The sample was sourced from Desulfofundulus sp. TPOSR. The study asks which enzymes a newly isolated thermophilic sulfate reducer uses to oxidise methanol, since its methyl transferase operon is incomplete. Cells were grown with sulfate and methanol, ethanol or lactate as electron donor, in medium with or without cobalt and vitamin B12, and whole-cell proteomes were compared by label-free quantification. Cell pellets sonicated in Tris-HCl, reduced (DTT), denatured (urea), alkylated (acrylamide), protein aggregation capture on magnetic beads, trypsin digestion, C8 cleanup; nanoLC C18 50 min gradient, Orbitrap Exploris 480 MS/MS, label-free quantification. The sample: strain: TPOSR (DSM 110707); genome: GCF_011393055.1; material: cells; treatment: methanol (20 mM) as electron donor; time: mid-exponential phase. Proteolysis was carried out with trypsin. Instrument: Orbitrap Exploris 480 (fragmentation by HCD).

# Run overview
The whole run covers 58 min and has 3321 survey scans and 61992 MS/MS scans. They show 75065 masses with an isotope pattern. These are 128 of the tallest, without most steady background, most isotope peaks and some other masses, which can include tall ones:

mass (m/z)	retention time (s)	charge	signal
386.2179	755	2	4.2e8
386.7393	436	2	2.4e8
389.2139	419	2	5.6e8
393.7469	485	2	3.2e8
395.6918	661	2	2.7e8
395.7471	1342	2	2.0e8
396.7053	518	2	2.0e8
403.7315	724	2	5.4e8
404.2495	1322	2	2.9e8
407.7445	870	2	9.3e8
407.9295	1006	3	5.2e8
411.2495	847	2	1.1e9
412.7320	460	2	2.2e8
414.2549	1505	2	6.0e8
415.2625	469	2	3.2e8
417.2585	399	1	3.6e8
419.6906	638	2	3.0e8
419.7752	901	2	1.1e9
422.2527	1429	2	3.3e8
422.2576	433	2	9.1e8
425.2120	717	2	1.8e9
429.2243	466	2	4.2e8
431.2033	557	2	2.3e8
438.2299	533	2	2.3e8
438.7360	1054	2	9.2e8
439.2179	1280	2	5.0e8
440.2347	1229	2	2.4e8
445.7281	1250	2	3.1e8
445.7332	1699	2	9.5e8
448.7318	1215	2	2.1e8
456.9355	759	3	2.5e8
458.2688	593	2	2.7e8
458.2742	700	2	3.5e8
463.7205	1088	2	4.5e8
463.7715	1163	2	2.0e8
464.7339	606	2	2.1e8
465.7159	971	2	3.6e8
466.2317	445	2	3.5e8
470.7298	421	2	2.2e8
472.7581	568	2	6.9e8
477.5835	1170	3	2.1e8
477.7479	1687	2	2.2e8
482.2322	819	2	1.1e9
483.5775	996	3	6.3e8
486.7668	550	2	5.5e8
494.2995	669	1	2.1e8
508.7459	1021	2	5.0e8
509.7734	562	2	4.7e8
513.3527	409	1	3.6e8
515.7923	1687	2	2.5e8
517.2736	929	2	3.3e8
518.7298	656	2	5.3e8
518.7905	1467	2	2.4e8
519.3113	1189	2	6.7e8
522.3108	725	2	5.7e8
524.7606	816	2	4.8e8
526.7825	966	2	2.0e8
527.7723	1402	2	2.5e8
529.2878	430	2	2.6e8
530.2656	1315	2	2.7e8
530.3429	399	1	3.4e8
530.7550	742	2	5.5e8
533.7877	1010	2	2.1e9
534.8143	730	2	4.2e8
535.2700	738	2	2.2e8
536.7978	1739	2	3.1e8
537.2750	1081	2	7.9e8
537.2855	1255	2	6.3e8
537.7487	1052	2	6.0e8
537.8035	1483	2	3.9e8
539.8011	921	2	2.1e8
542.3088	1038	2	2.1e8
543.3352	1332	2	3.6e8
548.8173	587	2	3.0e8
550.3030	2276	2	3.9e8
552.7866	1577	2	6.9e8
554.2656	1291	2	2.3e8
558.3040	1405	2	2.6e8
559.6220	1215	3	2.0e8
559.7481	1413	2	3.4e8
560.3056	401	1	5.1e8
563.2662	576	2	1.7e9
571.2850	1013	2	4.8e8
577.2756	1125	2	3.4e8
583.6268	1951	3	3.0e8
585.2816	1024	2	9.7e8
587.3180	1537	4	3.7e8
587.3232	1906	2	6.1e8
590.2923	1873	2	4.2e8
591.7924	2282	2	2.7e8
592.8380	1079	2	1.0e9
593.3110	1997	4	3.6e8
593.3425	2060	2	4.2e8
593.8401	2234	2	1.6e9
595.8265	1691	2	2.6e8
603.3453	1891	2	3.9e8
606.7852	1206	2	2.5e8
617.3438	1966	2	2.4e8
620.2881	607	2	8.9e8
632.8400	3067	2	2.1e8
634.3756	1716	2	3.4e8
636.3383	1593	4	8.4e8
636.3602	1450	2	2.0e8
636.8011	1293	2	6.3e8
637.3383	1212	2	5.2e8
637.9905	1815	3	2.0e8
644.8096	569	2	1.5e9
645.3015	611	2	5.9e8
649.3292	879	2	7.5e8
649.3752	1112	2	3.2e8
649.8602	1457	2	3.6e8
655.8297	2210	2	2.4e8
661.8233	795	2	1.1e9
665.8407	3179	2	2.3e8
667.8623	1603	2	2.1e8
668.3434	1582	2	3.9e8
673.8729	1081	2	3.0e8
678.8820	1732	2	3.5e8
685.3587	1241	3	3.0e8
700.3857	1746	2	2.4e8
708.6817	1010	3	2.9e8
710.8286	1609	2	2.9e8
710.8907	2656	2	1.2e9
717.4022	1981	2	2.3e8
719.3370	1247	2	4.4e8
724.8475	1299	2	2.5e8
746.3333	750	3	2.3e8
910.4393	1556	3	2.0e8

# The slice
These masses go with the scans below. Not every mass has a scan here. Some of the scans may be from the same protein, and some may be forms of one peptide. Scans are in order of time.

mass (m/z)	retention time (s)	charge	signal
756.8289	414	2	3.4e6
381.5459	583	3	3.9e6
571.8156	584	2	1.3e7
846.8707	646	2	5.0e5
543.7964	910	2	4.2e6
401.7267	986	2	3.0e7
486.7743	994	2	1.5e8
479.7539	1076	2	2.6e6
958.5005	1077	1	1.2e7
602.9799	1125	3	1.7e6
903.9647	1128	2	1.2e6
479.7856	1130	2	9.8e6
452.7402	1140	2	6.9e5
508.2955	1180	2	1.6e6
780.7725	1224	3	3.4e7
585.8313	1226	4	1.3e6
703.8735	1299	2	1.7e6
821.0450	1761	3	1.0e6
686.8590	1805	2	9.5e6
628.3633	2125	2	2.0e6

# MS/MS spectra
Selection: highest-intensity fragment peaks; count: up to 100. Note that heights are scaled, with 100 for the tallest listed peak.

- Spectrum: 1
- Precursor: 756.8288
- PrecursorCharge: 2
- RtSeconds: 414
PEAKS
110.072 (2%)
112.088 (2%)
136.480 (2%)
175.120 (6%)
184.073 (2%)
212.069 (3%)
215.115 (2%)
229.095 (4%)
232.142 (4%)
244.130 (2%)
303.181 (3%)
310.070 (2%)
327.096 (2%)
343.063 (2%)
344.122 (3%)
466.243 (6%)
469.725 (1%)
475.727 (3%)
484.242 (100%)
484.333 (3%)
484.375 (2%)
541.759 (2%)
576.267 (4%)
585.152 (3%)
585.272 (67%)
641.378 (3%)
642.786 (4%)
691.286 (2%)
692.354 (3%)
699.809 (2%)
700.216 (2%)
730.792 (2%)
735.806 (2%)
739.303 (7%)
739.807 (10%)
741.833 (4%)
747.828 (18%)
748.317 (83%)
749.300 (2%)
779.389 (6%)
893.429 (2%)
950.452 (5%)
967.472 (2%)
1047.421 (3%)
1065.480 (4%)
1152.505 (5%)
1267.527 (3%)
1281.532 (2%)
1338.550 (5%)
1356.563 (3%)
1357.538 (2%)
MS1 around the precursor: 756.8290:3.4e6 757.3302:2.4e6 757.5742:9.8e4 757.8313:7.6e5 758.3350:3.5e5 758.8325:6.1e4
Match: NNDSDGNSSRYAGR - 0.99
Protein: a variant or close relative of Aldehyde:ferredoxin oxidoreductase (SAMN02745219_01163, A0A1M6EA57, Desulfofundulus thermosubterraneus)
Peak labels: 175.120 [y1 +R] | 232.142 [y2 +G] | 303.181 [y3 +A] | 466.243 [y4 +Y] | 967.472 [y9] | 484.242 [y9²⁺] | 541.759 [y10²⁺ +D] | 585.272 [y11²⁺ +S] | 642.786 [y12²⁺ +D] | 699.809 [y13²⁺ +N] | 229.095 [b2 +NN] | 344.122 [b3 +D] | 1047.421 [b10] | 1281.532 [b12 +YA] | 1338.550 [b13 +G] | 215.115 [y2-NH3] | 692.354 [y6-NH3] | 779.389 [y7-NH3] | 893.429 [y8-NH3] | 950.452 [y9-NH3] | 475.727 [y9-NH3²⁺] | 1065.480 [y10-NH3] | 1152.505 [y11-NH3] | 576.267 [y11-H2O²⁺] | 1267.527 [y12-NH3] | 691.286 [y13-NH3²⁺] | 212.069 [b2-NH3] | 327.096 [b3-NH3] | 700.216 [b7-NH3] | 747.828 [p-H2O²⁺] | 748.317 [p-NH3²⁺] | 112.088 [immonium R-NH3]

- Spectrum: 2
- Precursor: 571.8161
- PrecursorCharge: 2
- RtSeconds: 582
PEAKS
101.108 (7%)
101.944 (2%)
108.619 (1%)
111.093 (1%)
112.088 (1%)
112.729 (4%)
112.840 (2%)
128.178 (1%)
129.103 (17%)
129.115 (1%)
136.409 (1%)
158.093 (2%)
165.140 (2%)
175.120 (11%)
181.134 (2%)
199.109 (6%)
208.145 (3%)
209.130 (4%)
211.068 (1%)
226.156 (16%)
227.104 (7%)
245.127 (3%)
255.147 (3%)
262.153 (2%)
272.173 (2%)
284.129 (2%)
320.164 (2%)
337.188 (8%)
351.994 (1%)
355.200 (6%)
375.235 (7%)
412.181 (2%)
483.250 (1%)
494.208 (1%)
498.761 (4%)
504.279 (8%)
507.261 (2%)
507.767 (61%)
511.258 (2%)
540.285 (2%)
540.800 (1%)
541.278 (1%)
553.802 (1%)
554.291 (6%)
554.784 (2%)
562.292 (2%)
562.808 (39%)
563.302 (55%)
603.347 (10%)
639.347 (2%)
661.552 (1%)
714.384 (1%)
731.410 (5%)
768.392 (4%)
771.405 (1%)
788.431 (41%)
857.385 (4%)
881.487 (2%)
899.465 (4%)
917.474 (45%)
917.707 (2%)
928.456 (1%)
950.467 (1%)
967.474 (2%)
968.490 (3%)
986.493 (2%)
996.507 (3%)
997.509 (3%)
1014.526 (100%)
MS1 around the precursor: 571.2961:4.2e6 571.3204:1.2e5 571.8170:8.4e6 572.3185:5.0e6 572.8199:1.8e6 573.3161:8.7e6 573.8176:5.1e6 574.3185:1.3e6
Match: KPEGQVELSR - 0.99
Protein: a variant or close relative of Aldehyde:ferredoxin oxidoreductase (SAMN02745219_01163, A0A1M6EA57, Desulfofundulus thermosubterraneus)
Peak labels: 175.120 [y1 +R] | 262.153 [y2 +S] | 375.235 [y3 +L] | 504.279 [y4 +E] | 603.347 [y5 +V] | 731.410 [y6 +Q] | 788.431 [y7 +G] | 917.474 [y8 +E] | 1014.526 [y9 +P] | 507.767 [y9²⁺] | 226.156 [b2 +KP] | 355.200 [b3 +E] | 540.285 [b5 +GQ] | 639.347 [b6 +V] | 768.392 [b7 +E] | 881.487 [b8 +L] | 158.093 [y1-NH3] | 245.127 [y2-NH3] | 714.384 [y6-NH3] | 771.405 [y7-NH3] | 899.465 [y8-H2O] | 996.507 [y9-H2O] | 997.509 [y9-NH3] | 498.761 [y9-H2O²⁺] | 208.145 [b2-H2O] | 209.130 [b2-NH3] | 337.188 [b3-H2O] | 101.108 [a1] | 562.808 [p-H2O²⁺] | 563.302 [p-NH3²⁺] | 199.109 [int(PE-CO)] | 227.104 [int(PE)] | 412.181 [int(PEGQ)] | 112.088 [immonium R-NH3] | 129.115 [immonium R]

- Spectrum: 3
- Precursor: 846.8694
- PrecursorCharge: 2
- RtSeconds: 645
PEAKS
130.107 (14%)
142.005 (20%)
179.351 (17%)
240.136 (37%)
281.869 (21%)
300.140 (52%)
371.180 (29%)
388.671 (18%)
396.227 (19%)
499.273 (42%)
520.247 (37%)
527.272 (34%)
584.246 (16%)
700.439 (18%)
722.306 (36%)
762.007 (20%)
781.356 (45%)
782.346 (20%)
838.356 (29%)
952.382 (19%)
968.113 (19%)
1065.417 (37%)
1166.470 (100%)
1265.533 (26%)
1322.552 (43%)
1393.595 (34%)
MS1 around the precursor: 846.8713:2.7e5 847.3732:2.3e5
Match: MPAAGVTNNDSDGNSSR - 0.99
Protein: a variant or close relative of Aldehyde:ferredoxin oxidoreductase (SAMN02745219_01163, A0A1M6EA57, Desulfofundulus thermosubterraneus)
Peak labels: 520.247 [y5] | 722.306 [y7 +SD] | 1065.417 [y10 +NND] | 1166.470 [y11 +T] | 1265.533 [y12 +V] | 1322.552 [y13 +G] | 1393.595 [y14 +A] | 781.356 [y16²⁺ +PA] | 300.140 [b3 +MPA] | 371.180 [b4 +A] | 527.272 [b6 +GV] | 499.273 [a6] | 838.356 [p-NH3²⁺] | 240.136 [int(PAA)] | 396.227 [int(PAAGV)]

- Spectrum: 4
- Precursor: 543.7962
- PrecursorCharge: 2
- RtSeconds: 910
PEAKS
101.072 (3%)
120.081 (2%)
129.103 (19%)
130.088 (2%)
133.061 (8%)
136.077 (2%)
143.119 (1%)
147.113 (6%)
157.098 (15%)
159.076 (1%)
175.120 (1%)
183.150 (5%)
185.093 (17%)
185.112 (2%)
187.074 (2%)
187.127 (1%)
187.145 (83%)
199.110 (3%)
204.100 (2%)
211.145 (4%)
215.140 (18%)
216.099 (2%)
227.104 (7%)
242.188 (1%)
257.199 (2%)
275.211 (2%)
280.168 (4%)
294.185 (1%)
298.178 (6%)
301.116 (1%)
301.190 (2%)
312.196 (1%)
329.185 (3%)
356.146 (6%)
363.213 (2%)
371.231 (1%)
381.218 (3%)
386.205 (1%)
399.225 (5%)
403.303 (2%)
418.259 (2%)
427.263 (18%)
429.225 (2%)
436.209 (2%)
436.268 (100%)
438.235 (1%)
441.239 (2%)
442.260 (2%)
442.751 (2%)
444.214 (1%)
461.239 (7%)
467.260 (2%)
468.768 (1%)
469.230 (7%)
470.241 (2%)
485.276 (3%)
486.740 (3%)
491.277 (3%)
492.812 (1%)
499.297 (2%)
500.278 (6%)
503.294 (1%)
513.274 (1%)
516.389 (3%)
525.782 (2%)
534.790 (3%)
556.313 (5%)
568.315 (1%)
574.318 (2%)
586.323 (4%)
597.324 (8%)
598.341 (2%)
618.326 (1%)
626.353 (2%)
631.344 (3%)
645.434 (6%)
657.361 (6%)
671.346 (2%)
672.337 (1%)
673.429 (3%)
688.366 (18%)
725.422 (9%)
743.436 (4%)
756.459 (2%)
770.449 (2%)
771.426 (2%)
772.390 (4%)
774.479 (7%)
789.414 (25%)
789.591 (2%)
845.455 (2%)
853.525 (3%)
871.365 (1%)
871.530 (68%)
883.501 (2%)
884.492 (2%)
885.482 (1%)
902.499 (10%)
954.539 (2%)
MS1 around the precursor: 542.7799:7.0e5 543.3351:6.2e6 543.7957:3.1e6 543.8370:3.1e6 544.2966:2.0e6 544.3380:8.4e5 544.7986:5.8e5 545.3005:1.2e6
Match: SPLTGGIKEAN - 0.99
Protein: Aldehyde:ferredoxin oxidoreductase (SAMN02745219_01163, A0A1M6EA57, Desulfofundulus thermosubterraneus)
Peak labels: 133.061 [y1 +N] | 204.100 [y2 +A] | 461.239 [y4 +KE] | 574.318 [y5 +I] | 631.344 [y6 +G] | 688.366 [y7 +G] | 789.414 [y8 +T] | 902.499 [y9 +L] | 500.278 [y10²⁺ +P] | 185.093 [b2 +SP] | 298.178 [b3 +L] | 399.225 [b4 +T] | 513.274 [b6 +GG] | 626.353 [b7 +I] | 883.501 [b9 +KE] | 954.539 [b10 +A] | 187.074 [y2-NH3] | 444.214 [y4-NH3] | 556.313 [y5-H2O] | 671.346 [y7-NH3] | 772.390 [y8-NH3] | 386.205 [y8-H2O²⁺] | 884.492 [y9-H2O] | 885.482 [y9-NH3] | 442.751 [y9-H2O²⁺] | 491.277 [y10-H2O²⁺] | 280.168 [b3-H2O] | 381.218 [b4-H2O] | 438.235 [b5-H2O] | 468.768 [b10-H2O²⁺] | 157.098 [a2] | 371.231 [a4] | 485.276 [a6] | 534.790 [p-H2O²⁺] | 216.099 [int(TGG)] | 329.185 [int(KEA)]

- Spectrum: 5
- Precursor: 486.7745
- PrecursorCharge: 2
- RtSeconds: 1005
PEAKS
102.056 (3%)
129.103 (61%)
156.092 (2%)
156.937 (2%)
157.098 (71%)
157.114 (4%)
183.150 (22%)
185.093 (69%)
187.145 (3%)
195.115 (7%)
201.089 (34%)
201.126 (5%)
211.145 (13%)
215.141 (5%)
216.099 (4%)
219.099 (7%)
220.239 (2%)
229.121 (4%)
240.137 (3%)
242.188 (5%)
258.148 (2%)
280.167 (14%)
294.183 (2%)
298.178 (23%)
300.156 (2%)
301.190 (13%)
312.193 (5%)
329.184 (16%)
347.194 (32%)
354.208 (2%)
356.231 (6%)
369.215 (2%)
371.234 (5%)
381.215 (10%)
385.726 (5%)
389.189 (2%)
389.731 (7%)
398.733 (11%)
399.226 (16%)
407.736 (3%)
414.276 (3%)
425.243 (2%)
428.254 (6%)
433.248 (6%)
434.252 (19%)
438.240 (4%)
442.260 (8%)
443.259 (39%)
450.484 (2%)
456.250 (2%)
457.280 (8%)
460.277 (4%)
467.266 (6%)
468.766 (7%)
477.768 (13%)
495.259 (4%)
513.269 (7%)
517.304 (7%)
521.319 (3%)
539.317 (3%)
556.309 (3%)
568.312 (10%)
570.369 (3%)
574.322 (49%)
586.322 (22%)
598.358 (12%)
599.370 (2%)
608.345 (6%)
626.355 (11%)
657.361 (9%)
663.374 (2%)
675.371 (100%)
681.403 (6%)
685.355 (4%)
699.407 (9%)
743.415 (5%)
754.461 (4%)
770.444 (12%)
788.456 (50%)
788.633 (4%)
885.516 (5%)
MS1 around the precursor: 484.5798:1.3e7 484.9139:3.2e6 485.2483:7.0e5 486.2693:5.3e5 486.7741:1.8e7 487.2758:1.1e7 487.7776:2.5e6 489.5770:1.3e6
Against scan 4, the neutral mass is about 114.04 Da lighter. Recurring here: scan 4's b2, b3, b4, b6 and b7. Shifted by that mass: that scan's y4 to 347.194 (y3 here), y5 to 460.277 (y4 here), y6 to 517.304 (y5 here), y7 to 574.322 (y6 here), y8 to 675.371 (y7 here).
Match: SPLTGGIKEA - 0.99
Protein: Aldehyde:ferredoxin oxidoreductase (SAMN02745219_01163, A0A1M6EA57, Desulfofundulus thermosubterraneus)
Peak labels: 219.099 [y2 +EA] | 347.194 [y3 +K] | 460.277 [y4 +I] | 517.304 [y5 +G] | 574.322 [y6 +G] | 675.371 [y7 +T] | 788.456 [y8 +L] | 885.516 [y9 +P] | 443.259 [y9²⁺] | 185.093 [b2 +SP] | 298.178 [b3 +L] | 399.226 [b4 +T] | 456.250 [b5 +G] | 513.269 [b6 +G] | 626.355 [b7 +I] | 201.089 [y2-H2O] | 329.184 [y3-H2O] | 556.309 [y6-H2O] | 657.361 [y7-H2O] | 770.444 [y8-H2O] | 385.726 [y8-H2O²⁺] | 434.252 [y9-H2O²⁺] | 280.167 [b3-H2O] | 381.215 [b4-H2O] | 438.240 [b5-H2O] | 495.259 [b6-H2O] | 608.345 [b7-H2O] | 369.215 [b8-NH3²⁺] | 433.248 [b9-H2O²⁺] | 157.098 [a2] | 371.234 [a4] | 428.254 [a5] | 598.358 [a7] | 477.768 [p-H2O²⁺] | 183.150 [int(PL-CO)] | 187.145 [int(LT-CO)] | 211.145 [int(PL)] | 215.141 [int(LT)] | 216.099 [int(TGG)] | 240.137 [int(KE-H2O)] | 242.188 [int(IK)] | 258.148 [int(KE)] | 294.183 [int(PLT-H2O)] | 312.193 [int(PLT)] | 356.231 [int(GGIK)] | 102.056 [immonium E]

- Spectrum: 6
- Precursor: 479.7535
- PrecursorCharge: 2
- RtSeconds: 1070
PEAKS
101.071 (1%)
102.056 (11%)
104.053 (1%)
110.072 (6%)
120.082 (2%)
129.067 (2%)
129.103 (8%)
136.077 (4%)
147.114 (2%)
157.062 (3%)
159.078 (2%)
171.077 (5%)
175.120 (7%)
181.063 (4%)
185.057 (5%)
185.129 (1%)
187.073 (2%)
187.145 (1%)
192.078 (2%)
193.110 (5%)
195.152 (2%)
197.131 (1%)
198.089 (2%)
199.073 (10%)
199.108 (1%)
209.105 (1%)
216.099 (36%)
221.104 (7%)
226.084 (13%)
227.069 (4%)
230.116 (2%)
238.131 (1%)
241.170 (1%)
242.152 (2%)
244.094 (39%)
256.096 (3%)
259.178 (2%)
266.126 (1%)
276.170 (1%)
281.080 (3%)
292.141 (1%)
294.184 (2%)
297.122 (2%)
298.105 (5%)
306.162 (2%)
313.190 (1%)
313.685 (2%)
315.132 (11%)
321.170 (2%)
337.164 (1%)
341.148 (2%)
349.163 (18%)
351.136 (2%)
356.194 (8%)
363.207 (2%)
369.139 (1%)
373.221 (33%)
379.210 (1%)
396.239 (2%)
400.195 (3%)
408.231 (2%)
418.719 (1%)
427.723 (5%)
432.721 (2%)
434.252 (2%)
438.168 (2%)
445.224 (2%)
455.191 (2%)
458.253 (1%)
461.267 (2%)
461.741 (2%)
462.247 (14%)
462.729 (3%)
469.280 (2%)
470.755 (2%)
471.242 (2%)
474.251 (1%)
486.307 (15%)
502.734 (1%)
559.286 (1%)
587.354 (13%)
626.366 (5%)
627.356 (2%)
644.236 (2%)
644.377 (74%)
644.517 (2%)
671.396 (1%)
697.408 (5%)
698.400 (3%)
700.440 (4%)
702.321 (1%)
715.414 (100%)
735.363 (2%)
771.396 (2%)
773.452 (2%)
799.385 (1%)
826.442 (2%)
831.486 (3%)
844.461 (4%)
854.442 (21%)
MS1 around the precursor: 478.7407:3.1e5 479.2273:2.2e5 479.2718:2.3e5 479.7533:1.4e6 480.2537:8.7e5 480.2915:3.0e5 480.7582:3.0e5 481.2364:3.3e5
Match: NEAGTLPTR - 0.99
Protein: a variant or close relative of Aldehyde:ferredoxin oxidoreductase (SAMN02745219_01163, A0A1M6EA57, Desulfofundulus thermosubterraneus)
Peak labels: 175.120 [y1 +R] | 276.170 [y2 +T] | 373.221 [y3 +P] | 486.307 [y4 +L] | 587.354 [y5 +T] | 294.184 [y5²⁺] | 644.377 [y6 +G] | 715.414 [y7 +A] | 844.461 [y8 +E] | 244.094 [b2 +NE] | 315.132 [b3 +A] | 356.194 [y3-NH3] | 469.280 [y4-NH3] | 626.366 [y6-H2O] | 627.356 [y6-NH3] | 313.685 [y6-H2O²⁺] | 697.408 [y7-H2O] | 826.442 [y8-H2O] | 226.084 [b2-H2O] | 227.069 [b2-NH3] | 297.122 [b3-H2O] | 298.105 [b3-NH3] | 455.191 [b5-H2O] | 216.099 [a2] | 471.242 [p-NH3²⁺] | 101.071 [int(AG-CO)] | 129.067 [int(AG)] | 159.078 [int(GT)] | 199.108 [int(PT)] | 230.116 [int(AGT)] | 102.056 [immonium E]

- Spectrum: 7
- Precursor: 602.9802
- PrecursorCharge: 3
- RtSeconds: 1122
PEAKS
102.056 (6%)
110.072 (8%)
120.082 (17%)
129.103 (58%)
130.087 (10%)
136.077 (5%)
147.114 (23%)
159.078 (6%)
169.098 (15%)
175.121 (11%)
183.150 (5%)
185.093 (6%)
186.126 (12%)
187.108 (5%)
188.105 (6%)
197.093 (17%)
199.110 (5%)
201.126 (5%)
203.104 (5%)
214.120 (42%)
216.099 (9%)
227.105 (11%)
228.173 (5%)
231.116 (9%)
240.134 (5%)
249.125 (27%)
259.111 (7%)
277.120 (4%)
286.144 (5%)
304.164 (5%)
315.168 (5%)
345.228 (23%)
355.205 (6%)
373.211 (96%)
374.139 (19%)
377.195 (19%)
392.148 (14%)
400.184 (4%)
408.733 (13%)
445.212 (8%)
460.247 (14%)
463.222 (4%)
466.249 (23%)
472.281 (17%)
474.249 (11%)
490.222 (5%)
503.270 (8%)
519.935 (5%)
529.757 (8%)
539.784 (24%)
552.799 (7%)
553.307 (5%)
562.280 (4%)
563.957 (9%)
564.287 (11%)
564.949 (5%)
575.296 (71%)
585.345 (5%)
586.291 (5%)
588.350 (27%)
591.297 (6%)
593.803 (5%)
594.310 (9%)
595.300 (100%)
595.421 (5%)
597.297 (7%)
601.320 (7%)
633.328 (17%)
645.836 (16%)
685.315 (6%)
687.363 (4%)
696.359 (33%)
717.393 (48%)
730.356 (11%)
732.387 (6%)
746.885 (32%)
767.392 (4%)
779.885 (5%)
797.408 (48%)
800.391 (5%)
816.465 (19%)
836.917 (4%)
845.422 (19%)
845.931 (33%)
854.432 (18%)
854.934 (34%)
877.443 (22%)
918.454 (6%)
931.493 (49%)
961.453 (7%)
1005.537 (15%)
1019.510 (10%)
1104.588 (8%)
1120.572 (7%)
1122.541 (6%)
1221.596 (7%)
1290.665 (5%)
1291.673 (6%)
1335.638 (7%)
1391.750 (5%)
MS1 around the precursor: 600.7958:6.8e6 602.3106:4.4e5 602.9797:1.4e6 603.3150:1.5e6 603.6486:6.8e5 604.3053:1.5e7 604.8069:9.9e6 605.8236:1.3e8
Match: VNTTTGEVKFEEVPEK - 0.99
Protein: Aldehyde:ferredoxin oxidoreductase (SAMN02745219_01163, A0A1M6EA57, Desulfofundulus thermosubterraneus)
Peak labels: 147.114 [y1 +K] | 373.211 [y3 +PE] | 187.108 [y3²⁺] | 472.281 [y4 +V] | 601.320 [y5 +E] | 730.356 [y6 +E] | 877.443 [y7 +F] | 1005.537 [y8 +K] | 503.270 [y8²⁺] | 1104.588 [y9 +V] | 552.799 [y9²⁺] | 1290.665 [y11 +GE] | 645.836 [y11²⁺] | 696.359 [y12²⁺ +T] | 746.885 [y13²⁺ +T] | 797.408 [y14²⁺ +T] | 854.432 [y15²⁺ +N] | 214.120 [b2 +VN] | 315.168 [b3 +T] | 1335.638 [b12] | 129.103 [y1-H2O] | 130.087 [y1-NH3] | 355.205 [y3-H2O] | 687.363 [y12-H2O²⁺] | 845.422 [y15-H2O²⁺] | 197.093 [b2-NH3] | 685.315 [b7-H2O] | 595.300 [b11-NH3²⁺] | 186.126 [a2] | 597.297 [p-NH3³⁺] | 159.078 [int(TG)] | 185.093 [int(TT-H2O)] | 188.105 [int(NT-CO)] | 199.110 [int(PE-CO)] | 203.104 [int(TT)] | 216.099 [int(NT)] | 227.105 [int(PE)] | 228.173 [int(VK)] | 249.125 [int(FE-CO)] | 259.111 [int(FE-H2O)] | 277.120 [int(FE)] | 102.056 [immonium E] | 120.082 [immonium F] | 845.931 [y15-H2O²⁺ iso1] | 854.934 [y15²⁺ iso1] | 1291.673 [y11 iso1]

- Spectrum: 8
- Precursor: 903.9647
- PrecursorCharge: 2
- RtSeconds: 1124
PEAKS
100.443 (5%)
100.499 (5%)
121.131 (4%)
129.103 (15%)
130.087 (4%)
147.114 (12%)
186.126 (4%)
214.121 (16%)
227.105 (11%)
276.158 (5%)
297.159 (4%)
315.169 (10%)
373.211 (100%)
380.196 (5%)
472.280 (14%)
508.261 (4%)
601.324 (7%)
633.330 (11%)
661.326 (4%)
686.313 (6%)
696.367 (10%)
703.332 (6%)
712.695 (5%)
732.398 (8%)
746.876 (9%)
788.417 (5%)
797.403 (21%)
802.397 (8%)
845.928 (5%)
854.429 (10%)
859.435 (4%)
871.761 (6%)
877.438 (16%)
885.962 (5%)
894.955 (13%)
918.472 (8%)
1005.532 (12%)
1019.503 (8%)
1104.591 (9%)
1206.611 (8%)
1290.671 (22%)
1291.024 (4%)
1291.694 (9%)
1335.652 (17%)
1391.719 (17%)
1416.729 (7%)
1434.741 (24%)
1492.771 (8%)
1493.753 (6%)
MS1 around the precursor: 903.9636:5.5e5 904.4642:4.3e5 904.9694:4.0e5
Same neutral mass as scan 7, in a different charge state and at about the same time. The peaks in common include that scan's y5, y7, y8, y9, y11, y12²⁺, y14²⁺ and y15²⁺.
Match: VNTTTGEVKFEEVPEK - 0.99
Protein: Aldehyde:ferredoxin oxidoreductase (SAMN02745219_01163, A0A1M6EA57, Desulfofundulus thermosubterraneus)
Peak labels: 147.114 [y1 +K] | 276.158 [y2 +E] | 373.211 [y3 +P] | 472.280 [y4 +V] | 601.324 [y5 +E] | 877.438 [y7 +FE] | 1005.532 [y8 +K] | 1104.591 [y9 +V] | 1290.671 [y11 +GE] | 1391.719 [y12 +T] | 696.367 [y12²⁺] | 1492.771 [y13 +T] | 797.403 [y14²⁺ +T] | 854.429 [y15²⁺ +N] | 214.121 [b2 +VN] | 315.169 [b3 +T] | 703.332 [b7] | 802.397 [b8 +V] | 1206.611 [b11 +KFE] | 1335.652 [b12 +E] | 129.103 [y1-H2O] | 130.087 [y1-NH3] | 859.435 [y7-H2O] | 845.928 [y15-NH3²⁺] | 297.159 [b3-H2O] | 186.126 [a2] | 894.955 [p-H2O²⁺] | 227.105 [int(PE)]

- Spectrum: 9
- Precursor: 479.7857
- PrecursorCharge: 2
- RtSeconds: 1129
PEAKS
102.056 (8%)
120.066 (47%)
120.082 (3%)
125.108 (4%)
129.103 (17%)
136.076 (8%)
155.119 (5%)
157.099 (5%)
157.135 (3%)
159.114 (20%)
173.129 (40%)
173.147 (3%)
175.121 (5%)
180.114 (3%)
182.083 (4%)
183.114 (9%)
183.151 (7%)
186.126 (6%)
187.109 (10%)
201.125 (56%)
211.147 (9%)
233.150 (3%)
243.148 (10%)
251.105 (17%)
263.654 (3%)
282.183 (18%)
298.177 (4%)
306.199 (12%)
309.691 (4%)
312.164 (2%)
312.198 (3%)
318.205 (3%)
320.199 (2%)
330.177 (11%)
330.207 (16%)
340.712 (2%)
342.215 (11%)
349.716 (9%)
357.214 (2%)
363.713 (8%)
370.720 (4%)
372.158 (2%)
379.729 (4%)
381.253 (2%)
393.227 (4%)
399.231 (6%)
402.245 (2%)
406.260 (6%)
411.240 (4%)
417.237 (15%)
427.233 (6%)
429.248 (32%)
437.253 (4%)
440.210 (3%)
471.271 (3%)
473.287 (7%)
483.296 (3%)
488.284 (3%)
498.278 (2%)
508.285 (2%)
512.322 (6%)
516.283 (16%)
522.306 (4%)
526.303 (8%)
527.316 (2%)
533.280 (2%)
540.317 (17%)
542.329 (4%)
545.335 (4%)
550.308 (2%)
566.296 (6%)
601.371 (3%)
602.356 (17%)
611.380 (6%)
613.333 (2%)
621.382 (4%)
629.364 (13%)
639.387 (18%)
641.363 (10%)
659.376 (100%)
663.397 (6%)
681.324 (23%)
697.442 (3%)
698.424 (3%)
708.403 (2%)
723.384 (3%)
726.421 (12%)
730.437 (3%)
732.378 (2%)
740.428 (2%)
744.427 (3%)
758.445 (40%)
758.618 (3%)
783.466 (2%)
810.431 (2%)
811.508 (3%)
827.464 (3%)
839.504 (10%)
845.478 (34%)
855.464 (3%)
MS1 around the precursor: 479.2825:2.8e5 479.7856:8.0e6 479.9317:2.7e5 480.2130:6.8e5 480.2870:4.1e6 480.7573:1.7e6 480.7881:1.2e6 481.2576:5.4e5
Match: LSVGGKSPLT - 0.99
Protein: Aldehyde:ferredoxin oxidoreductase (SAMN02745219_01163, A0A1M6EA57, Desulfofundulus thermosubterraneus)
Peak labels: 120.066 [y1 +T] | 233.150 [y2 +L] | 330.207 [y3 +P] | 417.237 [y4 +S] | 545.335 [y5 +K] | 602.356 [y6 +G] | 659.376 [y7 +G] | 758.445 [y8 +V] | 379.729 [y8²⁺] | 845.478 [y9 +S] | 201.125 [b2 +LS] | 357.214 [b4 +VG] | 542.329 [b6 +GK] | 629.364 [b7 +S] | 726.421 [b8 +P] | 363.713 [b8²⁺] | 839.504 [b9 +L] | 102.056 [y1-H2O] | 312.198 [y3-H2O] | 399.231 [y4-H2O] | 527.316 [y5-H2O] | 641.363 [y7-H2O] | 740.428 [y8-H2O] | 370.720 [y8-H2O²⁺] | 827.464 [y9-H2O] | 183.114 [b2-H2O] | 282.183 [b3-H2O] | 708.403 [b8-H2O] | 173.129 [a2] | 601.371 [a7] | 698.424 [a8] | 811.508 [a9] | 471.271 [p-NH3²⁺] | 129.103 [int(VG-CO)] | 157.099 [int(VG)] | 159.114 [int(SV-CO)] | 183.151 [int(PL-CO)] | 186.126 [int(GK)] | 187.109 [int(SV)] | 211.147 [int(PL)] | 243.148 [int(GGK)] | 298.177 [int(SPL)] | 330.177 [int(GGKS)] | 342.215 [int(VGGK)]

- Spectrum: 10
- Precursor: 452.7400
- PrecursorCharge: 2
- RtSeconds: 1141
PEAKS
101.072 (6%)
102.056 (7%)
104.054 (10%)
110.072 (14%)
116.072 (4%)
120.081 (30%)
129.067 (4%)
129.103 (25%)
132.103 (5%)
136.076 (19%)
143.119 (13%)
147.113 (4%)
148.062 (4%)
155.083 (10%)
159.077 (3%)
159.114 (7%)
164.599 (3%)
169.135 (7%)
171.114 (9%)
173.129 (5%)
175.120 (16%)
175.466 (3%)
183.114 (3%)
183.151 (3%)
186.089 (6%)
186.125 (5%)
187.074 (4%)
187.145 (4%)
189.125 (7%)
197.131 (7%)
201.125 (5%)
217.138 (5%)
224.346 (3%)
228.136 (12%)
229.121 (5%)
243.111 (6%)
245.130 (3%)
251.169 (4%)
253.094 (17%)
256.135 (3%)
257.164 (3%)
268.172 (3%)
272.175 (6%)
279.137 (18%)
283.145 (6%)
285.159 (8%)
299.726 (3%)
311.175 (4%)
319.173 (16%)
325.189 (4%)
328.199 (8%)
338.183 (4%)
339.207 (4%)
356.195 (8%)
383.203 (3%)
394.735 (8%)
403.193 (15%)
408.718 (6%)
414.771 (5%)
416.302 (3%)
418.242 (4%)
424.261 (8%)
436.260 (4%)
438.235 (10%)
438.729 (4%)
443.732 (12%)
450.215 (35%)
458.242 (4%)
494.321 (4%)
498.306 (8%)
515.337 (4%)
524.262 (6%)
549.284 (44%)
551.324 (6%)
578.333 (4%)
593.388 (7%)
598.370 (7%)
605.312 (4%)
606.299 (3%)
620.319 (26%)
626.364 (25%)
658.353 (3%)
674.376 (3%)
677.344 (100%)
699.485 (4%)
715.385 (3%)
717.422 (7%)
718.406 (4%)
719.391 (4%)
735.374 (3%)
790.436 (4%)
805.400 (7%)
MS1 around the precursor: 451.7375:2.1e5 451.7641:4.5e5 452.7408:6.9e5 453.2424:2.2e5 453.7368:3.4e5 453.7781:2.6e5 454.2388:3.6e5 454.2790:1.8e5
Match: GGLGAVMGSR - 0.99
Protein: a variant or close relative of Aldehyde:ferredoxin oxidoreductase (SAMN02745219_01163, A0A1M6EA57, Desulfofundulus thermosubterraneus)
Peak labels: 175.120 [y1 +R] | 319.173 [y3 +GS] | 450.215 [y4 +M] | 549.284 [y5 +V] | 620.319 [y6 +A] | 677.344 [y7 +G] | 790.436 [y8 +L] | 228.136 [b3 +GGL] | 285.159 [b4 +G] | 356.195 [b5 +A] | 245.130 [y2-NH3] | 338.183 [b5-H2O] | 257.164 [a4] | 328.199 [a5] | 443.732 [p-H2O²⁺] | 104.054 [immonium M]

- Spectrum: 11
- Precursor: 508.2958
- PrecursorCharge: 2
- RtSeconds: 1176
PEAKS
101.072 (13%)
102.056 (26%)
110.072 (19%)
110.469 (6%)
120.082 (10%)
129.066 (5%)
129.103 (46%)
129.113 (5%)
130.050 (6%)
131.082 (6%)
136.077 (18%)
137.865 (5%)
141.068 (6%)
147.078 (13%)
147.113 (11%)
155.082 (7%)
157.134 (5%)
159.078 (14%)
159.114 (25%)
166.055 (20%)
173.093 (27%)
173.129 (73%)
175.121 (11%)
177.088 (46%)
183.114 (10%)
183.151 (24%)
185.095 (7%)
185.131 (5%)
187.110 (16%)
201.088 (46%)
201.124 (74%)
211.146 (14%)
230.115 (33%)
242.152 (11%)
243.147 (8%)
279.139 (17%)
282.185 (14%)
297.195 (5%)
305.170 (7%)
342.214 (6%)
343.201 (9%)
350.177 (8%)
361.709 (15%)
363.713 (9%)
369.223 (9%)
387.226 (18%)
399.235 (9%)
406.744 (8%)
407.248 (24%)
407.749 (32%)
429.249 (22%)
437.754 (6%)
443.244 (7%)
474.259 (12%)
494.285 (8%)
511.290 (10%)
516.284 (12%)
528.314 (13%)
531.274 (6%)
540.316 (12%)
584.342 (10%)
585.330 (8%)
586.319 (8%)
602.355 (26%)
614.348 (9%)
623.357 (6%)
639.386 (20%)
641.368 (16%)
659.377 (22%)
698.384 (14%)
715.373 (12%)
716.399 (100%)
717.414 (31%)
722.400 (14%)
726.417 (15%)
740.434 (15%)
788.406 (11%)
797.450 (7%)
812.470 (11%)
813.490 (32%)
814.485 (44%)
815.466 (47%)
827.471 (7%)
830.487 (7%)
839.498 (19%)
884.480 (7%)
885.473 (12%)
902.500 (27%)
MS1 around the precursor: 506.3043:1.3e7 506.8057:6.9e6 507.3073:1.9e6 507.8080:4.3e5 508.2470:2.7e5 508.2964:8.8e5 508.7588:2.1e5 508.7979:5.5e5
Compared with scan 9, the neutral mass is about 57.02 Da heavier. Recurring here: scan 9's b2, b8, b8²⁺ and b9. Shifted by that mass: that scan's y1 to 177.088 (y2 here), y3 to 387.226 (y4 here), y4 to 474.259 (y5 here), y5 to 602.355 (y6 here), y6 to 659.377 (y7 here).
Match: LSVGGKSPLTG - 0.99
Protein: Aldehyde:ferredoxin oxidoreductase (SAMN02745219_01163, A0A1M6EA57, Desulfofundulus thermosubterraneus)
Peak labels: 177.088 [y2 +TG] | 387.226 [y4 +PL] | 474.259 [y5 +S] | 602.355 [y6 +K] | 659.377 [y7 +G] | 716.399 [y8 +G] | 815.466 [y9 +V] | 902.500 [y10 +S] | 201.124 [b2 +LS] | 726.417 [b8] | 363.713 [b8²⁺] | 839.498 [b9 +L] | 159.078 [y2-H2O] | 584.342 [y6-H2O] | 585.330 [y6-NH3] | 641.368 [y7-H2O] | 698.384 [y8-H2O] | 797.450 [y9-H2O] | 399.235 [y9-H2O²⁺] | 885.473 [y10-NH3] | 443.244 [y10-NH3²⁺] | 183.114 [b2-H2O] | 282.185 [b3-H2O] | 173.129 [a2] | 159.114 [int(SV-CO)] | 183.151 [int(PL-CO)] | 185.095 [int(SP)] | 187.110 [int(SV)] | 211.146 [int(PL)] | 243.147 [int(GGK)] | 342.214 [int(VGGK)]

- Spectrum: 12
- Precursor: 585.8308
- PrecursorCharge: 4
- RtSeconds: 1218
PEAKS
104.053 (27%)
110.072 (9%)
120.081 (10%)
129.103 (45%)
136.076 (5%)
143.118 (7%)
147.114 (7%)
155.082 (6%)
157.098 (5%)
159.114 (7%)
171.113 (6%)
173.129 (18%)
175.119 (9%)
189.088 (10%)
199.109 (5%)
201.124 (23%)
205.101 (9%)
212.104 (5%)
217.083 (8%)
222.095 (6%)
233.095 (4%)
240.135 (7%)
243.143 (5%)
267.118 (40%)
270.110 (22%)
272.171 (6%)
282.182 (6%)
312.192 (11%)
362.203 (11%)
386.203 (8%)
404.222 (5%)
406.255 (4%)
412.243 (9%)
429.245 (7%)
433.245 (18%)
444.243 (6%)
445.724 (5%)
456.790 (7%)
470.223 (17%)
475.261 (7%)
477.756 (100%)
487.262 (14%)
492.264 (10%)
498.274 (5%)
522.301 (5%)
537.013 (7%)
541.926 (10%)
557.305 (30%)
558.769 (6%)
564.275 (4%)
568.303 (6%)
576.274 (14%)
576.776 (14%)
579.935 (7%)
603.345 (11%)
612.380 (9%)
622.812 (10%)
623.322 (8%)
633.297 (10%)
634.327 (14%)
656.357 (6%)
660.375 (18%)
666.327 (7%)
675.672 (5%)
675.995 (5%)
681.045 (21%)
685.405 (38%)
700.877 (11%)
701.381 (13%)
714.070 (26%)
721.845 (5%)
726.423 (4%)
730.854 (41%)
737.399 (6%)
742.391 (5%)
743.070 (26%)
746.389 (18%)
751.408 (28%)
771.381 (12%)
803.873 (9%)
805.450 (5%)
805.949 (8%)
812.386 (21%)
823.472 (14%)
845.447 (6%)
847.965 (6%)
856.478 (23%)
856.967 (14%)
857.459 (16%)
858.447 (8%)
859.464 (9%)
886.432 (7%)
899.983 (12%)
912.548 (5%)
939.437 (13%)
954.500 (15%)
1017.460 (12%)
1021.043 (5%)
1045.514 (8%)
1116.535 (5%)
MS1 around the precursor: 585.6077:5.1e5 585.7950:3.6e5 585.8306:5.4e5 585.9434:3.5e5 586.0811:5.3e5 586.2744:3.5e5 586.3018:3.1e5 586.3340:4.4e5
Match: LSVGGKSPLTGGIKEANAGGIASQK - 0.99
Protein: Aldehyde:ferredoxin oxidoreductase (SAMN02745219_01163, A0A1M6EA57, Desulfofundulus thermosubterraneus)
Peak labels: 147.114 [y1 +K] | 362.203 [y3 +SQ] | 433.245 [y4 +A] | 603.345 [y6 +GI] | 660.375 [y7 +G] | 845.447 [y9 +NA] | 1045.514 [y11 +EA] | 700.877 [y15²⁺] | 751.408 [y16²⁺ +T] | 856.478 [y18²⁺ +PL] | 899.983 [y19²⁺ +S] | 1021.043 [y22²⁺ +GGK] | 681.045 [y22³⁺] | 714.070 [y23³⁺ +V] | 743.070 [y24³⁺ +S] | 201.124 [b2 +LS] | 726.423 [b8] | 805.450 [b17²⁺] | 129.103 [y1-H2O] | 742.391 [y16-H2O²⁺] | 847.965 [y18-NH3²⁺] | 282.182 [b3-H2O] | 173.129 [a2] | 312.192 [int(PLT)] | 701.381 [y15²⁺ iso1] | 805.949 [b17²⁺ iso1]

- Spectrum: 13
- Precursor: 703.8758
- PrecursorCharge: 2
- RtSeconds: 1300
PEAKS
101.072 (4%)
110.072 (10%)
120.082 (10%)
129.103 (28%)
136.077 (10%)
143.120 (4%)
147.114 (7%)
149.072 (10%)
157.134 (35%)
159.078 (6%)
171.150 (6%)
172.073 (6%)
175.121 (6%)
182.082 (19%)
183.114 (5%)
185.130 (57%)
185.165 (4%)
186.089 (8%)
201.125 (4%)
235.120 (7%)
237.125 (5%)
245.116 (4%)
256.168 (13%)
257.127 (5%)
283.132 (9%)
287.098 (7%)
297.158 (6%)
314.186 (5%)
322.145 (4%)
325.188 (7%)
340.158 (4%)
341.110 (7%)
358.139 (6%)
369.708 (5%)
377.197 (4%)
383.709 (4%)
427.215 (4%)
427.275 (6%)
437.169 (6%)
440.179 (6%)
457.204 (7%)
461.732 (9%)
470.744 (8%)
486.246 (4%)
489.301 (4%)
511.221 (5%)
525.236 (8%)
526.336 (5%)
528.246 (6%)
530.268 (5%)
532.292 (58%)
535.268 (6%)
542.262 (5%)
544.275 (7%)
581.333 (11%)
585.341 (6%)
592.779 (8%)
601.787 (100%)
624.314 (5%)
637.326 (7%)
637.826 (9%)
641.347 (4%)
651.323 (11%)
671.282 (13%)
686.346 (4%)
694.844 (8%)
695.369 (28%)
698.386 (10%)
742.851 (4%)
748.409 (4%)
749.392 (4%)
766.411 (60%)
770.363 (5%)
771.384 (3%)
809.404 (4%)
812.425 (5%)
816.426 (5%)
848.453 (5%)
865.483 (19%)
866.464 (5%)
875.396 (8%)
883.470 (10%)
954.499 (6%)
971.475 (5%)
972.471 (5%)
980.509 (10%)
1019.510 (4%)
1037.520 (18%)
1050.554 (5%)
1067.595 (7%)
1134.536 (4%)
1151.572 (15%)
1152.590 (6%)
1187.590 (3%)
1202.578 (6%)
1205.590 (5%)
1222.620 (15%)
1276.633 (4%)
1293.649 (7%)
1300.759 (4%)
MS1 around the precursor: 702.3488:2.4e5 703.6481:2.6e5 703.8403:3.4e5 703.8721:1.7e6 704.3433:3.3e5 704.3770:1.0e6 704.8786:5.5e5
Match: IAANGDVANKIGTY - 0.90
Protein: Methylthioribose-1-phosphate isomerase (mtnA, A0A6N7INX9, Desulfofundulus thermobenzoicus)
Peak labels: 182.082 [y1 +Y] | 283.132 [y2 +T] | 340.158 [y3 +G] | 581.333 [y5 +KI] | 695.369 [y6 +N] | 766.411 [y7 +A] | 383.709 [y7²⁺] | 865.483 [y8 +V] | 980.509 [y9 +D] | 1037.520 [y10 +G] | 1151.572 [y11 +N] | 1222.620 [y12 +A] | 1293.649 [y13 +A] | 185.130 [b2 +IA] | 256.168 [b3 +A] | 542.262 [b6 +NGD] | 954.499 [b10] | 1067.595 [b11 +I] | 322.145 [y3-H2O] | 748.409 [y7-H2O] | 749.392 [y7-NH3] | 848.453 [y8-NH3] | 1019.510 [y10-H2O] | 1134.536 [y11-NH3] | 1205.590 [y12-NH3] | 1276.633 [y13-NH3] | 525.236 [b6-NH3] | 624.314 [b7-NH3] | 1050.554 [b11-NH3] | 157.134 [a2] | 257.127 [int(AAN)] | 287.098 [int(NGD)] | 314.186 [int(ANK)] | 358.139 [int(ANGD)] | 136.077 [immonium Y]

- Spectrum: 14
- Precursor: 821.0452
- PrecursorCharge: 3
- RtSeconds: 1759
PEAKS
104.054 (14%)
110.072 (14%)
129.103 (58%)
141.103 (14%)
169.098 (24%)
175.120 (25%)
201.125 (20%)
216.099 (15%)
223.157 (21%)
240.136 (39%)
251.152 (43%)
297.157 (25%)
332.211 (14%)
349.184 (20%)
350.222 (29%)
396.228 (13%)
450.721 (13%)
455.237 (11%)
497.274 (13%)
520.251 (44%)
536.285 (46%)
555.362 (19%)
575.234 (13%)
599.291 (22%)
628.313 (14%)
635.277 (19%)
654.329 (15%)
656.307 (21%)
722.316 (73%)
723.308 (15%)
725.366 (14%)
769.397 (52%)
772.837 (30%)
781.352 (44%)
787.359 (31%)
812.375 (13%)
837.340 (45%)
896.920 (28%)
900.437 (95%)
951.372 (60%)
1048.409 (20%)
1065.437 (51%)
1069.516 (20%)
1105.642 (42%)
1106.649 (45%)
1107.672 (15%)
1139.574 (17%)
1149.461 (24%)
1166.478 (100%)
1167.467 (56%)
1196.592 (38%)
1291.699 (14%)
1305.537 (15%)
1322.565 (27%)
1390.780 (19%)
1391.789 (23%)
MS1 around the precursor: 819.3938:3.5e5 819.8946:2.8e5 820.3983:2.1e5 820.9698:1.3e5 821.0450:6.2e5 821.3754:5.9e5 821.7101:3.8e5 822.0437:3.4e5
Compared with scan 3, this peptide measures about 768.39 Da heavier. Shared peaks include scan 3's y5, y7, y10, y11, y13 and y16²⁺. Moved by the same mass: scan 3's b4 to 1139.574 (b12 here).
Match: IGPAGEMLMPAAGVTNNDSDGNSSR - 0.99
Protein: a variant or close relative of Aldehyde:ferredoxin oxidoreductase (SAMN02745219_01163, A0A1M6EA57, Desulfofundulus thermosubterraneus)
Peak labels: 175.120 [y1 +R] | 349.184 [y3 +SS] | 520.251 [y5 +GN] | 635.277 [y6 +D] | 722.316 [y7 +S] | 837.340 [y8 +D] | 951.372 [y9 +N] | 1065.437 [y10 +N] | 1166.478 [y11 +T] | 1322.565 [y13 +GV] | 781.352 [y16²⁺ +PAA] | 396.228 [b5] | 656.307 [b7 +EM] | 769.397 [b8 +L] | 900.437 [b9 +M] | 1139.574 [b12 +PAA] | 1196.592 [b13 +G] | 1048.409 [y10-NH3] | 1149.461 [y11-NH3] | 575.234 [y11-NH3²⁺] | 1305.537 [y13-NH3] | 772.837 [y16-NH3²⁺] | 628.313 [a7] | 141.103 [int(PA-CO)] | 169.098 [int(PA)] | 201.125 [int(VT)] | 216.099 [int(TN)] | 240.136 [int(PAA)] | 297.157 [int(PAAG)] | 497.274 [int(PAAGVT)] | 599.291 [int(PAGEML)] | 104.054 [immonium M]

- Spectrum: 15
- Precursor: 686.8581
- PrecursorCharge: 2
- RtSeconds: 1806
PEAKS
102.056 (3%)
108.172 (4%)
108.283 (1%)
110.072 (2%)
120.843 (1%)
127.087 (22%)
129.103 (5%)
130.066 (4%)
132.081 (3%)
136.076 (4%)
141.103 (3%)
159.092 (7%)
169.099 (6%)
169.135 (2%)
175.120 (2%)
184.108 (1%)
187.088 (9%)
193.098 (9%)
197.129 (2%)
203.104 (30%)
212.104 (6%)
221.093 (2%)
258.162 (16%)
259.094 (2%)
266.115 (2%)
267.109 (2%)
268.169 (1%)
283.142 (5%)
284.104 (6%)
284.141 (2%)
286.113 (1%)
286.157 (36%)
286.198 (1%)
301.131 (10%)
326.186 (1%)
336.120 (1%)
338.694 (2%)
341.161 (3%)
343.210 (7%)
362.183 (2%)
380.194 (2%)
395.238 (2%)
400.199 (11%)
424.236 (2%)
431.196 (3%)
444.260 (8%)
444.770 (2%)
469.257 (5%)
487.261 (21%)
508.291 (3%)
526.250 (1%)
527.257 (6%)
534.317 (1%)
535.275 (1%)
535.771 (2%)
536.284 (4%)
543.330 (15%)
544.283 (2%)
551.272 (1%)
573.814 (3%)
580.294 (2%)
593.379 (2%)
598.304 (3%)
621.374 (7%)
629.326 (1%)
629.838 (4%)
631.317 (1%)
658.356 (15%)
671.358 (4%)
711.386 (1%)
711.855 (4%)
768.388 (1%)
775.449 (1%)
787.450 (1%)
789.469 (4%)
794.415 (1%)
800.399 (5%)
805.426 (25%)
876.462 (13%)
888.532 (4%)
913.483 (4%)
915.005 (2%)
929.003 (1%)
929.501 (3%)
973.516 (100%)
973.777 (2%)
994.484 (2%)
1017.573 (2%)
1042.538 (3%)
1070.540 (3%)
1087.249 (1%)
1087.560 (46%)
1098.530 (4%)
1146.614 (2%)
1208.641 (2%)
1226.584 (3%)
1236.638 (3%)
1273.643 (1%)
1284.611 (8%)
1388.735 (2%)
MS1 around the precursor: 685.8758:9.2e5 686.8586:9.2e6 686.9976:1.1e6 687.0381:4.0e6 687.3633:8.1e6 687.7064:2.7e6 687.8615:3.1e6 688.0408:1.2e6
Match: VWNPAFDVTPAR - 0.99
Protein: Methylthioribose-1-phosphate isomerase (mtnA, A0A6N7INX9, Desulfofundulus thermobenzoicus)
Peak labels: 175.120 [y1 +R] | 343.210 [y3 +PA] | 444.260 [y4 +T] | 543.330 [y5 +V] | 658.356 [y6 +D] | 805.426 [y7 +F] | 876.462 [y8 +A] | 973.516 [y9 +P] | 487.261 [y9²⁺] | 1087.560 [y10 +N] | 544.283 [y10²⁺] | 1273.643 [y11 +W] | 286.157 [b2 +VW] | 400.199 [b3 +N] | 326.186 [y3-NH3] | 1070.540 [y10-NH3] | 535.275 [y10-H2O²⁺] | 535.771 [y10-NH3²⁺] | 258.162 [a2] | 141.103 [int(PA-CO)] | 169.099 [int(PA)] | 184.108 [int(NP-CO)] | 212.104 [int(NP)] | 283.142 [int(NPA)] | 301.131 [int(WN)] | 431.196 [int(PAFD)] | 159.092 [immonium W]

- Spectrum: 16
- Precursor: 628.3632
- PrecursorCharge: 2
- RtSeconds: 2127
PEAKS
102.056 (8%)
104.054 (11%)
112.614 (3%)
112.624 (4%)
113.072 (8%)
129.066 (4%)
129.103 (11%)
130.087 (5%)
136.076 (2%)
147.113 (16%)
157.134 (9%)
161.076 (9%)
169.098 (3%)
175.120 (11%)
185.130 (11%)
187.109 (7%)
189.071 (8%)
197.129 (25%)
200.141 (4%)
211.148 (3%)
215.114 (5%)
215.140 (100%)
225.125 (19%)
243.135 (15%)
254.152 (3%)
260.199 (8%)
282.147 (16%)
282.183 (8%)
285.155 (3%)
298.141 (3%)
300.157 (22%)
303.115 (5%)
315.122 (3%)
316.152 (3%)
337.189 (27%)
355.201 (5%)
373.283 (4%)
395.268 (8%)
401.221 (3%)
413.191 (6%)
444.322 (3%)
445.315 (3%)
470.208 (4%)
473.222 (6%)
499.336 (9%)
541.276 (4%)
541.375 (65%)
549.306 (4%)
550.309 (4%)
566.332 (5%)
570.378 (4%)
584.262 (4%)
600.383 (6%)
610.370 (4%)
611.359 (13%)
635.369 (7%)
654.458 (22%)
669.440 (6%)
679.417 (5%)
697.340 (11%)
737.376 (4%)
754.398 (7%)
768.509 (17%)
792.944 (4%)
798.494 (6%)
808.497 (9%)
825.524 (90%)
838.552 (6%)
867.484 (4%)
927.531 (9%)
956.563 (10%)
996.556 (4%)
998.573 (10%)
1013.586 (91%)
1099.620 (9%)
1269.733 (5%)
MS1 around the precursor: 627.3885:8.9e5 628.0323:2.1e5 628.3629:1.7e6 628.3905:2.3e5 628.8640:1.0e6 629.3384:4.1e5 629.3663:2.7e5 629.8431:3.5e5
Match: EIGMGNLPALIK - 0.99
Protein: Chorismate dehydratase (mqnA, A0A1M6J657, Desulfofundulus thermosubterraneus)
Peak labels: 147.113 [y1 +K] | 260.199 [y2 +I] | 373.283 [y3 +L] | 444.322 [y4 +A] | 541.375 [y5 +P] | 654.458 [y6 +L] | 768.509 [y7 +N] | 825.524 [y8 +G] | 956.563 [y9 +M] | 1013.586 [y10 +G] | 243.135 [b2 +EI] | 300.157 [b3 +G] | 129.103 [y1-H2O] | 130.087 [y1-NH3] | 808.497 [y8-NH3] | 996.556 [y10-NH3] | 225.125 [b2-H2O] | 282.147 [b3-H2O] | 413.191 [b4-H2O] | 470.208 [b5-H2O] | 697.340 [b7-H2O] | 102.056 [a1] | 215.140 [a2] | 157.134 [int(AL-CO)] | 161.076 [int(GM-CO)] | 169.098 [int(PA)] | 185.130 [int(AL)] | 189.071 [int(GM)] | 282.183 [int(LPA)] | 285.155 [int(GNL)] | 303.115 [int(MGN)] | 395.268 [int(LPAL)] | 104.054 [immonium M]

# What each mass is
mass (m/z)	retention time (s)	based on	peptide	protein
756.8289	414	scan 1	NNDSDGNSSRYAGR	a variant or close relative of Aldehyde:ferredoxin oxidoreductase (A0A1M6EA57)
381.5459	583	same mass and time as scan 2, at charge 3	KPEGQVELSR	a variant or close relative of Aldehyde:ferredoxin oxidoreductase (A0A1M6EA57)
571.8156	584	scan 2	KPEGQVELSR	a variant or close relative of Aldehyde:ferredoxin oxidoreductase (A0A1M6EA57)
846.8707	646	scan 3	MPAAGVTNNDSDGNSSR	a variant or close relative of Aldehyde:ferredoxin oxidoreductase (A0A1M6EA57)
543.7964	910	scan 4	SPLTGGIKEAN	Aldehyde:ferredoxin oxidoreductase (A0A1M6EA57)
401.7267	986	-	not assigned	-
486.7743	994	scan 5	SPLTGGIKEA	Aldehyde:ferredoxin oxidoreductase (A0A1M6EA57)
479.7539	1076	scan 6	NEAGTLPTR	a variant or close relative of Aldehyde:ferredoxin oxidoreductase (A0A1M6EA57)
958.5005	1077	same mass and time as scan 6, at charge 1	NEAGTLPTR	a variant or close relative of Aldehyde:ferredoxin oxidoreductase (A0A1M6EA57)
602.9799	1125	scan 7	VNTTTGEVKFEEVPEK	Aldehyde:ferredoxin oxidoreductase (A0A1M6EA57)
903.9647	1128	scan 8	VNTTTGEVKFEEVPEK	Aldehyde:ferredoxin oxidoreductase (A0A1M6EA57)
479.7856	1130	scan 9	LSVGGKSPLT	Aldehyde:ferredoxin oxidoreductase (A0A1M6EA57)
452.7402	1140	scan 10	GGLGAVMGSR	a variant or close relative of Aldehyde:ferredoxin oxidoreductase (A0A1M6EA57)
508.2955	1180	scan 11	LSVGGKSPLTG	Aldehyde:ferredoxin oxidoreductase (A0A1M6EA57)
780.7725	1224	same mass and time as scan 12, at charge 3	LSVGGKSPLTGGIKEANAGGIASQK	Aldehyde:ferredoxin oxidoreductase (A0A1M6EA57)
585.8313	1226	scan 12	LSVGGKSPLTGGIKEANAGGIASQK	Aldehyde:ferredoxin oxidoreductase (A0A1M6EA57)
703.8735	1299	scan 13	IAANGDVANKIGTY	mtnA
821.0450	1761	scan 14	IGPAGEMLMPAAGVTNNDSDGNSSR	a variant or close relative of Aldehyde:ferredoxin oxidoreductase (A0A1M6EA57)
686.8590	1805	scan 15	VWNPAFDVTPAR	mtnA
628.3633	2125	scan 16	EIGMGNLPALIK	mqnA

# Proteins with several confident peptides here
- Scans 1, 2, 3, 4, 5, 6, 7, 8, 9, 10, 11, 12 and 14: 12 peptides of Aldehyde:ferredoxin oxidoreductase (SAMN02745219_01163, A0A1M6EA57, Desulfofundulus thermosubterraneus) or of its close relatives.
- Scans 13 and 15: 2 peptides of Methylthioribose-1-phosphate isomerase (mtnA, A0A6N7INX9, Desulfofundulus thermobenzoicus). These scans cover residues 237-250 and 307-318 of its 345 residues.